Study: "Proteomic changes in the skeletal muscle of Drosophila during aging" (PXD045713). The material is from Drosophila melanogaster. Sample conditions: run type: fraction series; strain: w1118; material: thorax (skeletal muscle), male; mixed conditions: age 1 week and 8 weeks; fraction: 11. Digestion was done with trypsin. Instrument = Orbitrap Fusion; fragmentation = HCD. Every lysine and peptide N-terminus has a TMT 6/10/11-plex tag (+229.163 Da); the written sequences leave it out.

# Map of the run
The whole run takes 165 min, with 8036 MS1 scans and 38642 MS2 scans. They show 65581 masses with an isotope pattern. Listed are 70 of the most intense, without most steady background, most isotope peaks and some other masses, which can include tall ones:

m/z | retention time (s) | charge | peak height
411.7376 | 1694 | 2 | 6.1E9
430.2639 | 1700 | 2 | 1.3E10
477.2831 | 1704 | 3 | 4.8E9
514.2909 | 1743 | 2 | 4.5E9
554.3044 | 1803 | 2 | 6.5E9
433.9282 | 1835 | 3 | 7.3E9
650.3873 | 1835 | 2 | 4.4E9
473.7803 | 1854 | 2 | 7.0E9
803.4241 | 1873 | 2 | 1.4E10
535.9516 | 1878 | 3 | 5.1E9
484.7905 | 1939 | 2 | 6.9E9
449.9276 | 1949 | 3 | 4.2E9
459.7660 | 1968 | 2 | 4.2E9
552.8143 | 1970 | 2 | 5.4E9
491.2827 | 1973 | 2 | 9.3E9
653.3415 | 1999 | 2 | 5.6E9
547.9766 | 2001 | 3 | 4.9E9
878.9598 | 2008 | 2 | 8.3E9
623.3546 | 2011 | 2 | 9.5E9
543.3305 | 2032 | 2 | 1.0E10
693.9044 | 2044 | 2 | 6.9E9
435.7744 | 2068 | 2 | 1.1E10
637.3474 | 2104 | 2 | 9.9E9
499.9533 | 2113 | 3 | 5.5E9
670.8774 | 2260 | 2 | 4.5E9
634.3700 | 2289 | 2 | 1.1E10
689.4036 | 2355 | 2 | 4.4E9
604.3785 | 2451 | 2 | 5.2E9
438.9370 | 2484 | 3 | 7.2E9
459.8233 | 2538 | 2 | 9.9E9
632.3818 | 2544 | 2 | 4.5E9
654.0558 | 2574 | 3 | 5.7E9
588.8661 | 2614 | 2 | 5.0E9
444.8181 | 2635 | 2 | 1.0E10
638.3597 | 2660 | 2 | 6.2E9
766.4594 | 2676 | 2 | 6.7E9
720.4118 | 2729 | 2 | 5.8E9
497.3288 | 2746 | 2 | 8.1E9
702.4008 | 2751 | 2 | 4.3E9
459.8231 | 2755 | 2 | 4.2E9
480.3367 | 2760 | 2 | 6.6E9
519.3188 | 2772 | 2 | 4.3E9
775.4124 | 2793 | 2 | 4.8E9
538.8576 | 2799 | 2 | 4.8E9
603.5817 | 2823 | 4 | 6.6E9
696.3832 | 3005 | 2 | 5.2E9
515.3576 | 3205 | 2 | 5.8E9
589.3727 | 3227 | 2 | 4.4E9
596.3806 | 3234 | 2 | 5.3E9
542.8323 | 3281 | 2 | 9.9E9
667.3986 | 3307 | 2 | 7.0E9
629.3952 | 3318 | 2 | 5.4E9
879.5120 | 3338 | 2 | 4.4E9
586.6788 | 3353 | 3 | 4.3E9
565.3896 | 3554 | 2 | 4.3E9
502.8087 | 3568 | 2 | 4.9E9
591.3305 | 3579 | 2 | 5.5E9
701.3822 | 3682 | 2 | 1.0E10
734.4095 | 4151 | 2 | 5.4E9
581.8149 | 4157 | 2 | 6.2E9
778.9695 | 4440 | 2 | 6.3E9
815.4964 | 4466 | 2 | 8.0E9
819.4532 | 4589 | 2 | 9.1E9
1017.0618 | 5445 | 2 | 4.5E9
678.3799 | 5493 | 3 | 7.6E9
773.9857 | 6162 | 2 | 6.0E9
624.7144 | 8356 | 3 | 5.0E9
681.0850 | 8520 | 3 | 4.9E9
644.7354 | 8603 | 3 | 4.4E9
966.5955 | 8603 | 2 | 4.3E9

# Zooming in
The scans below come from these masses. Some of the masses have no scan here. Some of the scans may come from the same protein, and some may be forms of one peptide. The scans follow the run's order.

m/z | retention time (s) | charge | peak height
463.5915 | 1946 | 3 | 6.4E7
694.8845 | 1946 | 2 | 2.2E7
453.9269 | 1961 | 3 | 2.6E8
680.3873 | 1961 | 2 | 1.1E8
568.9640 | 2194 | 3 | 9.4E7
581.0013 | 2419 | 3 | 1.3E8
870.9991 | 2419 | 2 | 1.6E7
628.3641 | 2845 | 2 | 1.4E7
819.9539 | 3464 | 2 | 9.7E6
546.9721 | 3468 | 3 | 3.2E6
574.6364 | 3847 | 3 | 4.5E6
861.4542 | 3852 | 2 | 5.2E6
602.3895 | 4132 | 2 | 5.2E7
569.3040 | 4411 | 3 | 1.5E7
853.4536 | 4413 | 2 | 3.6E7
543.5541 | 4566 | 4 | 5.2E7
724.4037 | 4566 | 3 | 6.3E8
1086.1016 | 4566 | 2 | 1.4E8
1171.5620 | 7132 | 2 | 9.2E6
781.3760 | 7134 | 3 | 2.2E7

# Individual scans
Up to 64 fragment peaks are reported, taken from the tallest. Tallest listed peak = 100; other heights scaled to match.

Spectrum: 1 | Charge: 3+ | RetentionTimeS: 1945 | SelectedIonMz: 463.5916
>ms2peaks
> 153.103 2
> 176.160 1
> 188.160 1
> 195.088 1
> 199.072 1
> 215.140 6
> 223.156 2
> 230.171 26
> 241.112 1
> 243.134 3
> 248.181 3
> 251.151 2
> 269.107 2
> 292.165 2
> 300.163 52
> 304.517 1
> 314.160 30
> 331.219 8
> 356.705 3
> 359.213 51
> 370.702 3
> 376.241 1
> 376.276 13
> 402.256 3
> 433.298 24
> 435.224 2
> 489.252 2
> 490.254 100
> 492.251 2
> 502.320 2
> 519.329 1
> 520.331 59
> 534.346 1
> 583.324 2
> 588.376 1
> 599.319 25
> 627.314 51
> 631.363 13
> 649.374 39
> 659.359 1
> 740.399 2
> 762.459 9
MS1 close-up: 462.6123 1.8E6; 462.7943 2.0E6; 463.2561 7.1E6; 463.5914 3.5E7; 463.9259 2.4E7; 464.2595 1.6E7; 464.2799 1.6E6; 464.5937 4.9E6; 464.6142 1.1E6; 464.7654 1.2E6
Fragment ions: 376.276 y1 +K | 433.298 y2 +G | 520.331 y3 +S | 649.374 y4 +E | 762.459 y5 +L | 359.213 b1 +E | 490.254 b2 +M | 627.314 b3 +H | 314.160 b3^2+ | 740.399 b4 +L | 370.702 b4^2+ | 435.224 b5^2+ +E | 502.320 y3-H2O | 631.363 y4-H2O | 331.219 a1 | 599.319 a3 | 215.140 int LE-CO | 223.156 int HL-CO | 241.112 int MH-CO | 243.134 int LE | 251.151 int HL | 269.107 int MH | 230.171 whole tag
Top candidate: EMHLESGK, probability 0.99
From: von Willebrand factor A domain-containing protein 8 (c12.2, M9PHH0)

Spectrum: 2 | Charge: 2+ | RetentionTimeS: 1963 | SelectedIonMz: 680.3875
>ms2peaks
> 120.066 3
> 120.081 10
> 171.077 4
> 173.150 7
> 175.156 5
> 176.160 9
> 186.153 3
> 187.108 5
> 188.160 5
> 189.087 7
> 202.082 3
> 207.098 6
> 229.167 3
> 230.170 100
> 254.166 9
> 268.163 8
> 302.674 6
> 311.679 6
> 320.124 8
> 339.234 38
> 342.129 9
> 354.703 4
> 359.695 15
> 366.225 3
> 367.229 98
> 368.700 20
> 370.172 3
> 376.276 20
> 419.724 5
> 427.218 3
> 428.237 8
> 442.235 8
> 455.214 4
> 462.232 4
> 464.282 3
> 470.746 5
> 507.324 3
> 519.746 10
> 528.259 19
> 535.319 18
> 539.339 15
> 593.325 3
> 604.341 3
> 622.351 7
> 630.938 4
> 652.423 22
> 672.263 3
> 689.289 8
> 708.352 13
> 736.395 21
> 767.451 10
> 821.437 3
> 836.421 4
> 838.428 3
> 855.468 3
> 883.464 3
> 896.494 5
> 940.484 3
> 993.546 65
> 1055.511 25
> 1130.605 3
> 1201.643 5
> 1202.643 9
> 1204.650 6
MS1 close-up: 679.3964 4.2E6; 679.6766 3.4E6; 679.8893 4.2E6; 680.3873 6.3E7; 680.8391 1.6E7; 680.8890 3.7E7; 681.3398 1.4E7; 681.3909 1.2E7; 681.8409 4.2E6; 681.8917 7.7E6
Fragment ions: 376.276 y1 +K | 539.339 y2 +Y | 652.423 y3 +L | 767.451 y4 +D | 896.494 y5 +E | 993.546 y6 +P | 367.229 b1 +H | 464.282 b2 +P | 593.325 b3 +E | 708.352 b4 +D | 821.437 b5 +L | 339.234 a1 | 342.129 int PED | 455.214 int PEDL | 230.170 whole tag
Top candidate: HPEDLYK, probability 0.99
From: LD23856p (FBgn 33734, Q7K4T8)

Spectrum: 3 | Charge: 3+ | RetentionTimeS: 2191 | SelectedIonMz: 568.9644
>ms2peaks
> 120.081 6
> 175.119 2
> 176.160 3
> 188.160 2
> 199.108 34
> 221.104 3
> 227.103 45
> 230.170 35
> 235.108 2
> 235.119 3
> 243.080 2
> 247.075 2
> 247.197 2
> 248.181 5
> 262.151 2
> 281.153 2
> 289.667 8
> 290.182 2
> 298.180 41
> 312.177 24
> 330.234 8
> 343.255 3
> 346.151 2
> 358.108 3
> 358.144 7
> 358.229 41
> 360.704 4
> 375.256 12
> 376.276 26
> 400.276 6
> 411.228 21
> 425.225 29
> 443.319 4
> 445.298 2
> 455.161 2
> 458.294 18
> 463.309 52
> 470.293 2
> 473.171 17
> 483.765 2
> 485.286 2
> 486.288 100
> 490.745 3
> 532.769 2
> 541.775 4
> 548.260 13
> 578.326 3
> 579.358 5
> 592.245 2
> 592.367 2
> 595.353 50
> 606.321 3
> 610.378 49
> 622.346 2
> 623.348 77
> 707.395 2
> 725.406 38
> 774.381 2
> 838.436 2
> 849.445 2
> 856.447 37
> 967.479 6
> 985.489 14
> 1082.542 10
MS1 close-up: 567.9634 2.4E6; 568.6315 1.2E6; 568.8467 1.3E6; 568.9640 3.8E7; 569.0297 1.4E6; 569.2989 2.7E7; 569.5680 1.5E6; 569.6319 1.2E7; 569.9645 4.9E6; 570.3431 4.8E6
Fragment ions: 376.276 y1 +K | 463.309 y2 +S | 610.378 y3 +F | 725.406 y4 +D | 856.447 y5 +M | 985.489 y6 +E | 1082.542 y7 +P | 541.775 y7^2+ | 358.229 b1 +Q | 486.288 b2 +Q | 623.348 b3 +H | 312.177 b3^2+ | 360.704 b4^2+ +P | 849.445 b5 +E | 425.225 b5^2+ | 490.745 b6^2+ +M | 548.260 b7^2+ +D | 445.298 y2-H2O | 592.367 y3-H2O | 707.395 y4-H2O | 838.436 y5-H2O | 967.479 y6-H2O | 532.769 y7-H2O^2+ | 606.321 b3-NH3 | 330.234 a1 | 458.294 a2 | 595.353 a3 | 199.108 int PE-CO | 227.103 int PE | 235.108 int FS | 235.119 int HP | 247.075 int MD | 358.144 int PEM | 473.171 int PEMD | 120.081 imm F | 230.170 whole tag
Top candidate: QQHPEMDFSK, probability 0.99
From: Nuclear migration protein nudC (nudC, Q9VVA6)

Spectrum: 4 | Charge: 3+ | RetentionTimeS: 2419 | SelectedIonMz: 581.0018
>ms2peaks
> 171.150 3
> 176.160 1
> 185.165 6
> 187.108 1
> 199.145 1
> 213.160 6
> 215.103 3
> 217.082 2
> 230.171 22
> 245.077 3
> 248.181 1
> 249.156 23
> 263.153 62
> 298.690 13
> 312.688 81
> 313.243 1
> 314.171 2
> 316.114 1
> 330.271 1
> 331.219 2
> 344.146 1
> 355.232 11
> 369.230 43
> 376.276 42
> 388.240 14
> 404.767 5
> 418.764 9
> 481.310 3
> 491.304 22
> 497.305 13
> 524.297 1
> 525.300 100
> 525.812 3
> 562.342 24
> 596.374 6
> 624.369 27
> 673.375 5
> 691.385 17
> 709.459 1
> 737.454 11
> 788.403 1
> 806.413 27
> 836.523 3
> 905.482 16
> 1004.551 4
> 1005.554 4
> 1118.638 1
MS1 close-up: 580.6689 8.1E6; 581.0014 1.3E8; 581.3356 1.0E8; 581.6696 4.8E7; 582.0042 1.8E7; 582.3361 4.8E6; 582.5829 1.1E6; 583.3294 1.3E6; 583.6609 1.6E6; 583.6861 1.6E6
Fragment ions: 376.276 y1 +K | 491.304 y2 +D | 562.342 y3 +A | 691.385 y4 +E | 806.413 y5 +D | 905.482 y6 +V | 1004.551 y7 +V | 331.219 b1 +T | 388.240 b2 +G | 525.300 b3 +H | 263.153 b3^2+ | 624.369 b4 +V | 312.688 b4^2+ | 737.454 b5 +L | 369.230 b5^2+ | 836.523 b6 +V | 418.764 b6^2+ | 525.812 b8^2+ +VD | 673.375 y4-H2O | 788.403 y5-H2O | 497.305 a3 | 596.374 a4 | 709.459 a5 | 171.150 int VV-CO | 185.165 int VL-CO | 187.108 int VD-CO | 199.145 int VV | 213.160 int VL | 215.103 int VD | 217.082 int DE-CO | 245.077 int DE | 314.171 int VVD | 316.114 int DEA | 344.146 int VDE | 230.171 whole tag | 1005.554 y7 isotope
Top candidate: TGHVLVVDEADK, probability 0.99
From: von Willebrand factor A domain-containing protein 8 (c12.2, M9PHH0)

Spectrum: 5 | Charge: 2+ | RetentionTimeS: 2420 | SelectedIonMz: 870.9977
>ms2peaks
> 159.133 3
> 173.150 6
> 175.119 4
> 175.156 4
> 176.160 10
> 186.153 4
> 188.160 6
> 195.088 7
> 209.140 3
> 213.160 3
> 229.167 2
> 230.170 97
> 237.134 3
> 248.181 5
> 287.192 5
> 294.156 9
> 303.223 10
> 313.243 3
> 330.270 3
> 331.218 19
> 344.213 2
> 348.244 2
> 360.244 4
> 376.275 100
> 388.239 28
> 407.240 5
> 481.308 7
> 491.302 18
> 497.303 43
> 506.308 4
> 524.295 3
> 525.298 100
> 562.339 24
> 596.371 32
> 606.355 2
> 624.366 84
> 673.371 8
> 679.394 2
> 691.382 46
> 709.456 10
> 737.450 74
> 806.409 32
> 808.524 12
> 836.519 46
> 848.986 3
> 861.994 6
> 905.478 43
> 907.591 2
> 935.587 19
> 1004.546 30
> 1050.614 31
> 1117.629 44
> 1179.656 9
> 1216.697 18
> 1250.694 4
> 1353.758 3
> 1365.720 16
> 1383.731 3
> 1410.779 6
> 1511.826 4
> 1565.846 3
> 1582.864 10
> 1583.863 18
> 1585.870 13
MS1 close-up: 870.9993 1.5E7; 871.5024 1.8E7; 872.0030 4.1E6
The same neutral mass as scan 4, in a different charge state and at about the same time. The peaks in common include scan 4's b6, y1, y2, y3, y4, y5, y6 and y7.
Fragment ions: 376.275 y1 +K | 491.302 y2 +D | 562.339 y3 +A | 691.382 y4 +E | 806.409 y5 +D | 905.478 y6 +V | 1004.546 y7 +V | 1117.629 y8 +L | 1216.697 y9 +V | 1353.758 y10 +H | 1410.779 y11 +G | 331.218 b1 +T | 388.239 b2 +G | 525.298 b3 +H | 624.366 b4 +V | 737.450 b5 +L | 836.519 b6 +V | 935.587 b7 +V | 1050.614 b8 +D | 1179.656 b9 +E | 1250.694 b10 +A | 1365.720 b11 +D | 673.371 y4-H2O | 606.355 b4-H2O | 303.223 a1 | 360.244 a2 | 497.303 a3 | 596.371 a4 | 709.456 a5 | 808.524 a6 | 907.591 a7 | 861.994 precursor-H2O^2+ | 195.088 int GH | 209.140 int HV-CO | 213.160 int VL | 237.134 int HV | 294.156 int GHV | 407.240 int GHVL | 230.170 whole tag
Top candidate: TGHVLVVDEADK, probability 0.99
From: von Willebrand factor A domain-containing protein 8 (c12.2, M9PHH0)

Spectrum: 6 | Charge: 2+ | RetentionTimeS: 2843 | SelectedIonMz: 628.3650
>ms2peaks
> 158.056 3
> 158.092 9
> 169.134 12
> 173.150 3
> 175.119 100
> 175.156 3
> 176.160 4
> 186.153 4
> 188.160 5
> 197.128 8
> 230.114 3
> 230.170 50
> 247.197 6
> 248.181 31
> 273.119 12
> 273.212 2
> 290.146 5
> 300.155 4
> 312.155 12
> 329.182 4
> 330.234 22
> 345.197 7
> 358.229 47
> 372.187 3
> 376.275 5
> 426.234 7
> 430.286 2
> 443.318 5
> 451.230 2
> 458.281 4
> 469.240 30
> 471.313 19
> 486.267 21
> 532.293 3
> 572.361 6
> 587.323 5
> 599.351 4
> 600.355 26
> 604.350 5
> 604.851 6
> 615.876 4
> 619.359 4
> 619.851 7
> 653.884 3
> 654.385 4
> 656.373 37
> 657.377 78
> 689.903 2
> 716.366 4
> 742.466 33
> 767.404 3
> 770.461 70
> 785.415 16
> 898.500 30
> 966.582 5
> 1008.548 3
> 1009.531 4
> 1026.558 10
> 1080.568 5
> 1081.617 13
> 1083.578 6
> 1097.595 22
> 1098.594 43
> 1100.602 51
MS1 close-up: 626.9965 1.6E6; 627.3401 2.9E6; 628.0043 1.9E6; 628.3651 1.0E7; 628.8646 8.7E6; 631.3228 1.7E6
Fragment ions: 175.119 y1 +R | 290.146 y2 +D | 486.267 y4 +PV | 599.351 y5 +L | 656.373 y6 +G | 785.415 y7 +E | 898.500 y8 +L | 358.229 b1 +Q | 471.313 b2 +L | 600.355 b3 +E | 657.377 b4 +G | 770.461 b5 +L | 966.582 b7 +PV | 1081.617 b8 +D | 158.092 y1-NH3 | 273.119 y2-NH3 | 372.187 y3-NH3 | 469.240 y4-NH3 | 767.404 y7-H2O | 330.234 a1 | 443.318 a2 | 572.361 a3 | 742.466 a5 | 619.359 precursor-H2O^2+ | 619.851 precursor-NH3^2+ | 169.134 int PV-CO | 197.128 int PV | 300.155 int LEG | 312.155 int PVD | 230.170 whole tag
Top candidate: QLEGLPVDR, probability 0.99
From: peptidylprolyl isomerase (Moca-cyp, Q8IGV4)

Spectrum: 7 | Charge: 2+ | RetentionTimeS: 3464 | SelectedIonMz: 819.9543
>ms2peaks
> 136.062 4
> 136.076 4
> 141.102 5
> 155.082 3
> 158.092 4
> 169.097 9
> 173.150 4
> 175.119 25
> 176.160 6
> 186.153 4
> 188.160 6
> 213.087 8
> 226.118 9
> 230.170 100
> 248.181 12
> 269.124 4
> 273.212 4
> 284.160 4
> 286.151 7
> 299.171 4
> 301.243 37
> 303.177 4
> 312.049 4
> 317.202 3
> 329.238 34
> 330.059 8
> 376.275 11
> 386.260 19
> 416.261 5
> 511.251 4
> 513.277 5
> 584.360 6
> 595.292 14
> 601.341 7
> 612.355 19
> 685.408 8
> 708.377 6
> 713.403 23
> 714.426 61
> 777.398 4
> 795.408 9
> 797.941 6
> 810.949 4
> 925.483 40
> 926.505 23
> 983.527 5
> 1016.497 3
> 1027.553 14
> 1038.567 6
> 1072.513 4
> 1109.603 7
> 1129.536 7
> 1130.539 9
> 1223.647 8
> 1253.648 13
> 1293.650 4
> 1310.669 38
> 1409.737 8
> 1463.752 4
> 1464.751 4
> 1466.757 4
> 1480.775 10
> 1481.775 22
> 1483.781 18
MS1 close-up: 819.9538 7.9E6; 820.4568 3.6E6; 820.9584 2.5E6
Fragment ions: 175.119 y1 +R | 303.177 y2 +Q | 416.261 y3 +L | 601.341 y5 +AN | 714.426 y6 +I | 926.505 y8 +PD | 1027.553 y9 +T | 1253.648 y11 +PE | 1310.669 y12 +G | 329.238 b1 +V | 386.260 b2 +G | 612.355 b4 +PE | 713.403 b5 +T | 925.483 b7 +PD | 1038.567 b8 +I | 1109.603 b9 +A | 1223.647 b10 +N | 158.092 y1-NH3 | 286.151 y2-NH3 | 513.277 y4-NH3 | 1293.650 y12-NH3 | 301.243 a1 | 584.360 a4 | 685.408 a5 | 810.949 precursor-H2O^2+ | 155.082 int GP | 213.087 int PD | 299.171 int IAN | 511.251 int PDIAN | 230.170 whole tag
Top candidate: VGPETPDIANLQR, probability 0.99
From: RNA-binding protein pno1 (l(1)G0004, Q9VR89)

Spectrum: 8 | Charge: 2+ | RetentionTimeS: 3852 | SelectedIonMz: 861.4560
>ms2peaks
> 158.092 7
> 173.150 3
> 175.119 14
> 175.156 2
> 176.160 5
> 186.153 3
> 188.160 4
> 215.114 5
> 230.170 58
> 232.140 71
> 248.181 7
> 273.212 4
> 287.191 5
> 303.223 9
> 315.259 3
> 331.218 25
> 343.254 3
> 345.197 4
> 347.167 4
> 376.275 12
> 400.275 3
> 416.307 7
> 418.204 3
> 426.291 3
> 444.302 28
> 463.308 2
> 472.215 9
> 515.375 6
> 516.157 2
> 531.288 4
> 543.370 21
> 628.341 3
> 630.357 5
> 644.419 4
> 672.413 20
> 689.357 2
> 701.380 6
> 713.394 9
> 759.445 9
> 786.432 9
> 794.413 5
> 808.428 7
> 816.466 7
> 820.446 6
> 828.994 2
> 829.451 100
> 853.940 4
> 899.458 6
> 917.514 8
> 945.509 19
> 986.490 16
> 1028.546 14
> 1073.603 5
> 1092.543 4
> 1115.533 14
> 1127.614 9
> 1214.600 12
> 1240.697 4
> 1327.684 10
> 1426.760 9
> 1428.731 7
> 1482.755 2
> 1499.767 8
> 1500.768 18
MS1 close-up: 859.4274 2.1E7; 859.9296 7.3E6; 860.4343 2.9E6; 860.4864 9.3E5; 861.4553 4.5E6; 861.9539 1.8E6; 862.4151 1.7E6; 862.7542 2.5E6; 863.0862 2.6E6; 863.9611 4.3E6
Fragment ions: 175.119 y1 +R | 232.140 y2 +G | 347.167 y3 +D | 418.204 y4 +A | 531.288 y5 +L | 630.357 y6 +V | 331.218 b1 +T | 444.302 b2 +L | 543.370 b3 +V | 672.413 b4 +E | 759.445 b5 +S | 816.466 b6 +G | 945.509 b7 +E | 1092.543 b8 +M(ox) | 158.092 y1-NH3 | 215.114 y2-NH3 | 713.394 y7-CH4SO | 899.458 y9-CH4SO | 986.490 y10-CH4SO | 1115.533 y11-CH4SO | 1214.600 y12-CH4SO | 1327.684 y13-CH4SO | 426.291 b2-H2O | 1028.546 b8-CH4SO | 1127.614 b9-CH4SO | 1240.697 b10-CH4SO | 1426.760 b12-CH4SO | 303.223 a1 | 416.307 a2 | 515.375 a3 | 644.419 a4 | 917.514 a7 | 829.451 precursor-CH4SO^2+ | 230.170 whole tag
Top candidate: TLVESGEM(ox)VLADGR, probability 0.90
From: von Willebrand factor A domain-containing protein 8 (c12.2, M9PHH0)

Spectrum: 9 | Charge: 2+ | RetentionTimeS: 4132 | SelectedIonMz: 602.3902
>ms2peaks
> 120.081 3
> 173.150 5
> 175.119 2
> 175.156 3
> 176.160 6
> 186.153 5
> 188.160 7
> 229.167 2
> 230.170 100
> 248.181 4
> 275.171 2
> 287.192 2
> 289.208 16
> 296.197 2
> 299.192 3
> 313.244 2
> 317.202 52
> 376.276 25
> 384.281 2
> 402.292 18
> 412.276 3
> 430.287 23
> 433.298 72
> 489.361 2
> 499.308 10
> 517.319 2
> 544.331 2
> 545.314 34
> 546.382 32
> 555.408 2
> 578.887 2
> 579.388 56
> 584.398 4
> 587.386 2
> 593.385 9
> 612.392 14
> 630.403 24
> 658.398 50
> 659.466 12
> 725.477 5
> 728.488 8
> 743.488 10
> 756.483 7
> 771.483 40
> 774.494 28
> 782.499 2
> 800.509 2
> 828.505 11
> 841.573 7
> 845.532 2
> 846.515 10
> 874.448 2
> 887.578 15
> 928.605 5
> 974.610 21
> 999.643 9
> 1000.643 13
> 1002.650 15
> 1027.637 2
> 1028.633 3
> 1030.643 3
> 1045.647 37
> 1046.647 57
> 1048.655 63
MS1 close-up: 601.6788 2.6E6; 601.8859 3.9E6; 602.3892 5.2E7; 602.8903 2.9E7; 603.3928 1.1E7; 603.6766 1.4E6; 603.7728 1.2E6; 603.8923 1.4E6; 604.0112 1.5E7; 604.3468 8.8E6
Fragment ions: 376.276 y1 +K | 433.298 y2 +G | 546.382 y3 +I | 659.466 y4 +I | 774.494 y5 +D | 887.578 y6 +I | 317.202 b1 +S | 430.287 b2 +I | 545.314 b3 +D | 658.398 b4 +I | 771.483 b5 +I | 828.505 b6 +G | 756.483 y5-H2O | 412.276 b2-H2O | 289.208 a1 | 402.292 a2 | 517.319 a3 | 630.403 a4 | 743.488 a5 | 800.509 a6 | 593.385 precursor-H2O^2+ | 230.170 whole tag
Top candidate: SIDIIGK, probability 0.99
From: Putative dual specificity tyrosine-phosphorylation-regulated kinase 3 homolog (Dyrk3, P83102)

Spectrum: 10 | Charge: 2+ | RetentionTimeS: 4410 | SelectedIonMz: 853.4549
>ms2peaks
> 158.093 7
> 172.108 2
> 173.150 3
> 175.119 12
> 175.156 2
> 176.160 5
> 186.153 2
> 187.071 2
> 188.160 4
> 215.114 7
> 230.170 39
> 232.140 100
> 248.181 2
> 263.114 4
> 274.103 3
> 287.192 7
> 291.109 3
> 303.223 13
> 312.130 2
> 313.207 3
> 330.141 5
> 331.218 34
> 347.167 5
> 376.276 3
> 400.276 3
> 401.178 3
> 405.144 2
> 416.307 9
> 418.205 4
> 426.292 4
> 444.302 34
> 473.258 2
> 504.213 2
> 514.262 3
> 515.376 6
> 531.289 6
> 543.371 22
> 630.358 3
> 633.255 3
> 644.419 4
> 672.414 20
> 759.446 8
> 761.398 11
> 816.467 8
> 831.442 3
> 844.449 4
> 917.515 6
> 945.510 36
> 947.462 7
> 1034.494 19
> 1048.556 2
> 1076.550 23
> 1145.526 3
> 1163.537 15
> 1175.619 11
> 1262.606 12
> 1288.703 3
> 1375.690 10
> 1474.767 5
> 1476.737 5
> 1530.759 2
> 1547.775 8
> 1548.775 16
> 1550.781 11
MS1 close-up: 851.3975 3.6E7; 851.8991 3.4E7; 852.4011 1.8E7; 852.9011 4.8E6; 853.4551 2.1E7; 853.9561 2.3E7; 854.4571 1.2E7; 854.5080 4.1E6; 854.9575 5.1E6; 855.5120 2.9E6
Against scan 8, this peptide measures about 16.00 Da lighter. Recurring here: that scan's b6, b7, y1, y2, y3, y4, y5 and y6. Shifted by that mass: scan 8's b8 to 1076.550.
Fragment ions: 175.119 y1 +R | 232.140 y2 +G | 347.167 y3 +D | 418.205 y4 +A | 531.289 y5 +L | 630.358 y6 +V | 761.398 y7 +M | 947.462 y9 +GE | 1034.494 y10 +S | 1163.537 y11 +E | 1262.606 y12 +V | 1375.690 y13 +L | 331.218 b1 +T | 444.302 b2 +L | 543.371 b3 +V | 672.414 b4 +E | 759.446 b5 +S | 816.467 b6 +G | 945.510 b7 +E | 1076.550 b8 +M | 1175.619 b9 +V | 1288.703 b10 +L | 1474.767 b12 +AD | 158.093 y1-NH3 | 215.114 y2-NH3 | 330.141 y3-NH3 | 401.178 y4-NH3 | 514.262 y5-NH3 | 1145.526 y11-H2O | 426.292 b2-H2O | 303.223 a1 | 416.307 a2 | 515.376 a3 | 644.419 a4 | 917.515 a7 | 1048.556 a8 | 844.449 precursor-H2O^2+ | 187.071 int GE | 274.103 int ESG | 405.144 int SGEM | 230.170 whole tag
Top candidate: TLVESGEMVLADGR, probability 0.99
From: von Willebrand factor A domain-containing protein 8 (c12.2, M9PHH0)

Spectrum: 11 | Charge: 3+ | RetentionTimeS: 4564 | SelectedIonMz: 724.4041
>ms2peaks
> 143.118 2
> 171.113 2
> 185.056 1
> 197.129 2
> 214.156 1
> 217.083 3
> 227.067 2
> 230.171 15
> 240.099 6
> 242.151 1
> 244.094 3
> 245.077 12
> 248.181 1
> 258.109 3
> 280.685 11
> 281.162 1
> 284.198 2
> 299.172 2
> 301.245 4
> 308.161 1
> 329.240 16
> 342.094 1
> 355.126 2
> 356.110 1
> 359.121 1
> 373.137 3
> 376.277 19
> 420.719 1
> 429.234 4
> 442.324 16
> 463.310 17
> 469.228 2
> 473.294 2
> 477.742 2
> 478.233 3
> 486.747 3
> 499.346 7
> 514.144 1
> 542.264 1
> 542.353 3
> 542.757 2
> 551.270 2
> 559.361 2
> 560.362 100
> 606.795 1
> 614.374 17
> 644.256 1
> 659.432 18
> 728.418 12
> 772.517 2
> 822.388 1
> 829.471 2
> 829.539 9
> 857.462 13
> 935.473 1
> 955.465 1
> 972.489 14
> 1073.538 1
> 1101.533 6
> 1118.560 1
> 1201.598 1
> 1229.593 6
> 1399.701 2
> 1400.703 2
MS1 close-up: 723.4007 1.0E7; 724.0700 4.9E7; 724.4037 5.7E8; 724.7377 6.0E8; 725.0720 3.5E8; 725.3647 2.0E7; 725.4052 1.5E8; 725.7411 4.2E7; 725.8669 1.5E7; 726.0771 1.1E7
Fragment ions: 376.277 y1 +K | 463.310 y2 +S | 560.362 y3 +P | 280.685 y3^2+ | 659.432 y4 +V | 772.517 y5 +I | 829.539 y6 +G | 329.240 b1 +V | 442.324 b2 +L | 499.346 b3 +G | 614.374 b4 +D | 728.418 b5 +N | 857.462 b6 +E | 972.489 b7 +D | 1101.533 b8 +E | 1229.593 b9 +Q | 1399.701 b11 +IG | 542.353 y3-H2O | 955.465 b7-NH3 | 301.245 a1 | 829.471 a6 | 1073.538 a8 | 1201.598 a9 | 143.118 int LG-CO | 171.113 int LG | 197.129 int VP | 214.156 int QI-CO | 217.083 int ED-CO | 227.067 int ED-H2O | 240.099 int EQ-H2O | 242.151 int QI | 244.094 int NE | 245.077 int ED | 258.109 int EQ | 284.198 int IGI | 299.172 int QIG | 355.126 int DEQ-H2O | 359.121 int DNE | 373.137 int DEQ | 230.171 whole tag | 1400.703 b11 isotope
Top candidate: VLGDNEDEQIGIVPSK, probability 0.99
From: Disks large 1 tumor suppressor protein (dlg1, P31007)

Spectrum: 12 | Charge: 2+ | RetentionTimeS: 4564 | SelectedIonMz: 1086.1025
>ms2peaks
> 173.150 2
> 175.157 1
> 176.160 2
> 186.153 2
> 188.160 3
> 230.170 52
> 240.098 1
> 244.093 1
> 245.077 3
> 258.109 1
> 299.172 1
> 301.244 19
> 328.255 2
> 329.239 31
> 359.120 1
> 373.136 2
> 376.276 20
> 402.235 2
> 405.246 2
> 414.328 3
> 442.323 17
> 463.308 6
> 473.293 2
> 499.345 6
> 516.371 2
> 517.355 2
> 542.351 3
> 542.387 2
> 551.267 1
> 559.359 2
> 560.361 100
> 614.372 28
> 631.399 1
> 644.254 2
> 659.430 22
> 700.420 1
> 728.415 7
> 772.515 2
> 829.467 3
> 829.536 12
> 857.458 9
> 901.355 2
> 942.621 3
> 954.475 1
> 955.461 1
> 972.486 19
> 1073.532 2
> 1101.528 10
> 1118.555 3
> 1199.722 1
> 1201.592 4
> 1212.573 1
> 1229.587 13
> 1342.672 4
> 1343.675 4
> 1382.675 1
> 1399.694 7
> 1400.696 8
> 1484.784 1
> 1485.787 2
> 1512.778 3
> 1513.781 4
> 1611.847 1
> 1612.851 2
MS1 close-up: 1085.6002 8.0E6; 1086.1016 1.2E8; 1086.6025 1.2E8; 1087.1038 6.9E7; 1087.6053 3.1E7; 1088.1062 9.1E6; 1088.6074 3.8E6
Same neutral mass as scan 11, at another charge and at about the same time. Shared peaks include that scan's b9, b11, y1, y2, y3, y4, y5 and y6.
Fragment ions: 376.276 y1 +K | 463.308 y2 +S | 560.361 y3 +P | 659.430 y4 +V | 772.515 y5 +I | 829.536 y6 +G | 942.621 y7 +I | 1199.722 y9 +EQ | 329.239 b1 +V | 442.323 b2 +L | 499.345 b3 +G | 614.372 b4 +D | 728.415 b5 +N | 857.458 b6 +E | 972.486 b7 +D | 1101.528 b8 +E | 1229.587 b9 +Q | 1342.672 b10 +I | 1399.694 b11 +G | 1512.778 b12 +I | 1611.847 b13 +V | 542.351 y3-H2O | 954.475 b7-H2O | 955.461 b7-NH3 | 1382.675 b11-NH3 | 301.244 a1 | 414.328 a2 | 700.420 a5 | 829.467 a6 | 1073.532 a8 | 1201.592 a9 | 1484.784 a12 | 240.098 int EQ-H2O | 244.093 int NE | 245.077 int ED | 258.109 int EQ | 299.172 int QIG | 359.120 int DNE | 373.136 int DEQ | 230.170 whole tag | 1343.675 b10 isotope | 1400.696 b11 isotope | 1485.787 a12 isotope | 1513.781 b12 isotope | 1612.851 b13 isotope
Top candidate: VLGDNEDEQIGIVPSK, probability 0.99
From: Disks large 1 tumor suppressor protein (dlg1, P31007)

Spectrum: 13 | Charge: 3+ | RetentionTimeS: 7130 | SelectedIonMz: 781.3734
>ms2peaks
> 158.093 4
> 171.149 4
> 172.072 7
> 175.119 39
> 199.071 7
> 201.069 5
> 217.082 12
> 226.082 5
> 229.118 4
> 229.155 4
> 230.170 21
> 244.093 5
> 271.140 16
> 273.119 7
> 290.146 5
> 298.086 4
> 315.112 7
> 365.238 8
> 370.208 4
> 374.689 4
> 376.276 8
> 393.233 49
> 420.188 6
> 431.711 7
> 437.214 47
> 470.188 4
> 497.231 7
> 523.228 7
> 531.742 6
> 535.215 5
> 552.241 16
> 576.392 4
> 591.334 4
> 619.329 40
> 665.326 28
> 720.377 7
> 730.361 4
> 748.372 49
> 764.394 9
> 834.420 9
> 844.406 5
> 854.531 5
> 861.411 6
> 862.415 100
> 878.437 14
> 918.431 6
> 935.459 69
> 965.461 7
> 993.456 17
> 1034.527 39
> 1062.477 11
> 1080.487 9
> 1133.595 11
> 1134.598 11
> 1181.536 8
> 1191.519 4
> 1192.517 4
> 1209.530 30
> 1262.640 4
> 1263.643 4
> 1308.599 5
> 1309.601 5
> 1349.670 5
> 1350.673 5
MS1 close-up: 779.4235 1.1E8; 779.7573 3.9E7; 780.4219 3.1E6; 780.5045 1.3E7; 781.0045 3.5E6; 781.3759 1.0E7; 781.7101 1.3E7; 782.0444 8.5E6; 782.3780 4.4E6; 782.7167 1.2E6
Fragment ions: 175.119 y1 +R | 290.146 y2 +D | 437.214 y3 +F | 552.241 y4 +D | 665.326 y5 +L | 764.394 y6 +V | 878.437 y7 +N | 935.459 y8 +G | 1034.527 y9 +V | 1133.595 y10 +V | 1262.640 y11 +E | 1349.670 y12 +S | 393.233 b1 +Y | 619.329 b3 +PE | 748.372 b4 +E | 862.415 b5 +N | 993.456 b6 +M | 1080.487 b7 +S | 1209.530 b8 +E | 1308.599 b9 +V | 158.093 y1-NH3 | 273.119 y2-NH3 | 420.188 y3-NH3 | 535.215 y4-NH3 | 861.411 y7-NH3 | 918.431 y8-NH3 | 730.361 b4-H2O | 844.406 b5-H2O | 1062.477 b7-H2O | 1191.519 b8-H2O | 365.238 a1 | 591.334 a3 | 720.377 a4 | 834.420 a5 | 965.461 a6 | 1181.536 a8 | 172.072 int GN | 199.071 int SE-H2O | 217.082 int SE | 226.082 int EN-H2O | 229.118 int EV | 244.093 int EN | 271.140 int VGN | 370.208 int VVGN | 470.188 int PEEN | 230.170 whole tag | 1134.598 y10 isotope | 1192.517 b8-H2O isotope | 1263.643 y11 isotope | 1309.601 b9 isotope | 1350.673 y12 isotope
Top candidate: YPEENMSEVVGNVLDFDR, probability 0.90
From: von Willebrand factor A domain-containing protein 8 (c12.2, M9PHH0)

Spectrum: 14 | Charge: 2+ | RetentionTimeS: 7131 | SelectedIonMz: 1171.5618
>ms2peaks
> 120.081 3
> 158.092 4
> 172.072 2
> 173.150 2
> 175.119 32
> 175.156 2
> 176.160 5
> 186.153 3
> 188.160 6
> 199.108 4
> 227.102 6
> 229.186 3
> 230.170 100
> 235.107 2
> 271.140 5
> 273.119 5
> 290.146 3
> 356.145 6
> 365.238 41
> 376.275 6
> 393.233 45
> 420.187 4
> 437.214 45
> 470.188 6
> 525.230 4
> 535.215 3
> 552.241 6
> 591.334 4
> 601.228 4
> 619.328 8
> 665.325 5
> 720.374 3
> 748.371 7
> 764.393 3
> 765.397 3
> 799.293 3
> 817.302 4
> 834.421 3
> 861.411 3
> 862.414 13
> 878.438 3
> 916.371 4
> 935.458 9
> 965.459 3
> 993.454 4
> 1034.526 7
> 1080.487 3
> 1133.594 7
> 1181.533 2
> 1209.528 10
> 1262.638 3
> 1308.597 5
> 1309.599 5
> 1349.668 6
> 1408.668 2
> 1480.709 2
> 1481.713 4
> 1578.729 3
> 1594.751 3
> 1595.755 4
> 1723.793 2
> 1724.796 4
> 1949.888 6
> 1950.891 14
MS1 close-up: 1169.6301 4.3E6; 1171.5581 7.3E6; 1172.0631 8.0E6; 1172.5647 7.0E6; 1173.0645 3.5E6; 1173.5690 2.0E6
The same neutral mass as scan 13, in a different charge state and at about the same time. The peaks in common include that scan's y5, y6, y7, y8, y9, y10, y11 and y12.
Fragment ions: 175.119 y1 +R | 290.146 y2 +D | 437.214 y3 +F | 552.241 y4 +D | 665.325 y5 +L | 764.393 y6 +V | 878.438 y7 +N | 935.458 y8 +G | 1034.526 y9 +V | 1133.594 y10 +V | 1262.638 y11 +E | 1349.668 y12 +S | 1480.709 y13 +M | 1594.751 y14 +N | 1723.793 y15 +E | 1949.888 y17 +PE | 393.233 b1 +Y | 619.328 b3 +PE | 748.371 b4 +E | 862.414 b5 +N | 993.454 b6 +M | 1080.487 b7 +S | 1209.528 b8 +E | 1308.597 b9 +V | 1578.729 b12 +VGN | 158.092 y1-NH3 | 273.119 y2-NH3 | 420.187 y3-NH3 | 535.215 y4-NH3 | 861.411 y7-NH3 | 365.238 a1 | 591.334 a3 | 720.374 a4 | 834.421 a5 | 965.459 a6 | 1181.533 a8 | 172.072 int GN | 199.108 int PE-CO | 227.102 int PE | 271.140 int VGN | 356.145 int PEE | 470.188 int PEEN | 601.228 int PEENM | 120.081 imm F | 230.170 whole tag | 1309.599 b9 isotope | 1481.713 y13 isotope | 1595.755 y14 isotope | 1724.796 y15 isotope
Top candidate: YPEENMSEVVGNVLDFDR, probability 0.99
From: von Willebrand factor A domain-containing protein 8 (c12.2, M9PHH0)

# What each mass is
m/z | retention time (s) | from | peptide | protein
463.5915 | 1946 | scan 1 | EMHLESGK | c12.2
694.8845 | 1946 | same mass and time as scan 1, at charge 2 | EMHLESGK | c12.2
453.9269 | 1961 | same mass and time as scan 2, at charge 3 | HPEDLYK | LD23856p (Q7K4T8)
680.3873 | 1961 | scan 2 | HPEDLYK | LD23856p (Q7K4T8)
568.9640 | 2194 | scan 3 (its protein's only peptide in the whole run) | QQHPEMDFSK | nudC (rests on one peptide)
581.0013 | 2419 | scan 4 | TGHVLVVDEADK | c12.2
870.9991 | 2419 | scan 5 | TGHVLVVDEADK | c12.2
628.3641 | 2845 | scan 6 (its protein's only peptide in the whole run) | QLEGLPVDR | Moca-cyp (rests on one peptide)
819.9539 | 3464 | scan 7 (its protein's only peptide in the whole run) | VGPETPDIANLQR | l(1)G0004 (rests on one peptide)
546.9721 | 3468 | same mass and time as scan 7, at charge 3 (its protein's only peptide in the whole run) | VGPETPDIANLQR | l(1)G0004 (rests on one peptide)
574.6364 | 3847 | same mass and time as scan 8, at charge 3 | TLVESGEM(ox)VLADGR | c12.2
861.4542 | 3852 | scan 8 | TLVESGEM(ox)VLADGR | c12.2
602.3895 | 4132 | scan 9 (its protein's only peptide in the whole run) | SIDIIGK | Dyrk3 (rests on one peptide)
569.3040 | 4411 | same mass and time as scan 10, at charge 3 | TLVESGEMVLADGR | c12.2
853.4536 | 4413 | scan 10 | TLVESGEMVLADGR | c12.2
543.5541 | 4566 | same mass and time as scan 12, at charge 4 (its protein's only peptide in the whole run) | VLGDNEDEQIGIVPSK | dlg1 (rests on one peptide)
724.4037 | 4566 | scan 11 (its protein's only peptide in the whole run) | VLGDNEDEQIGIVPSK | dlg1 (rests on one peptide)
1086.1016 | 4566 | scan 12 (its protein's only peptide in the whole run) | VLGDNEDEQIGIVPSK | dlg1 (rests on one peptide)
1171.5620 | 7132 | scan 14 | YPEENMSEVVGNVLDFDR | c12.2
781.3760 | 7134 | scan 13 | YPEENMSEVVGNVLDFDR | c12.2

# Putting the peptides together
- Scans 1, 4, 5, 8, 10, 13 and 14: 4 peptides of von Willebrand factor A domain-containing protein 8 (c12.2, M9PHH0). These scans cover residues 204-211, 834-845, 856-869 and 983-1000 of its 1403 residues.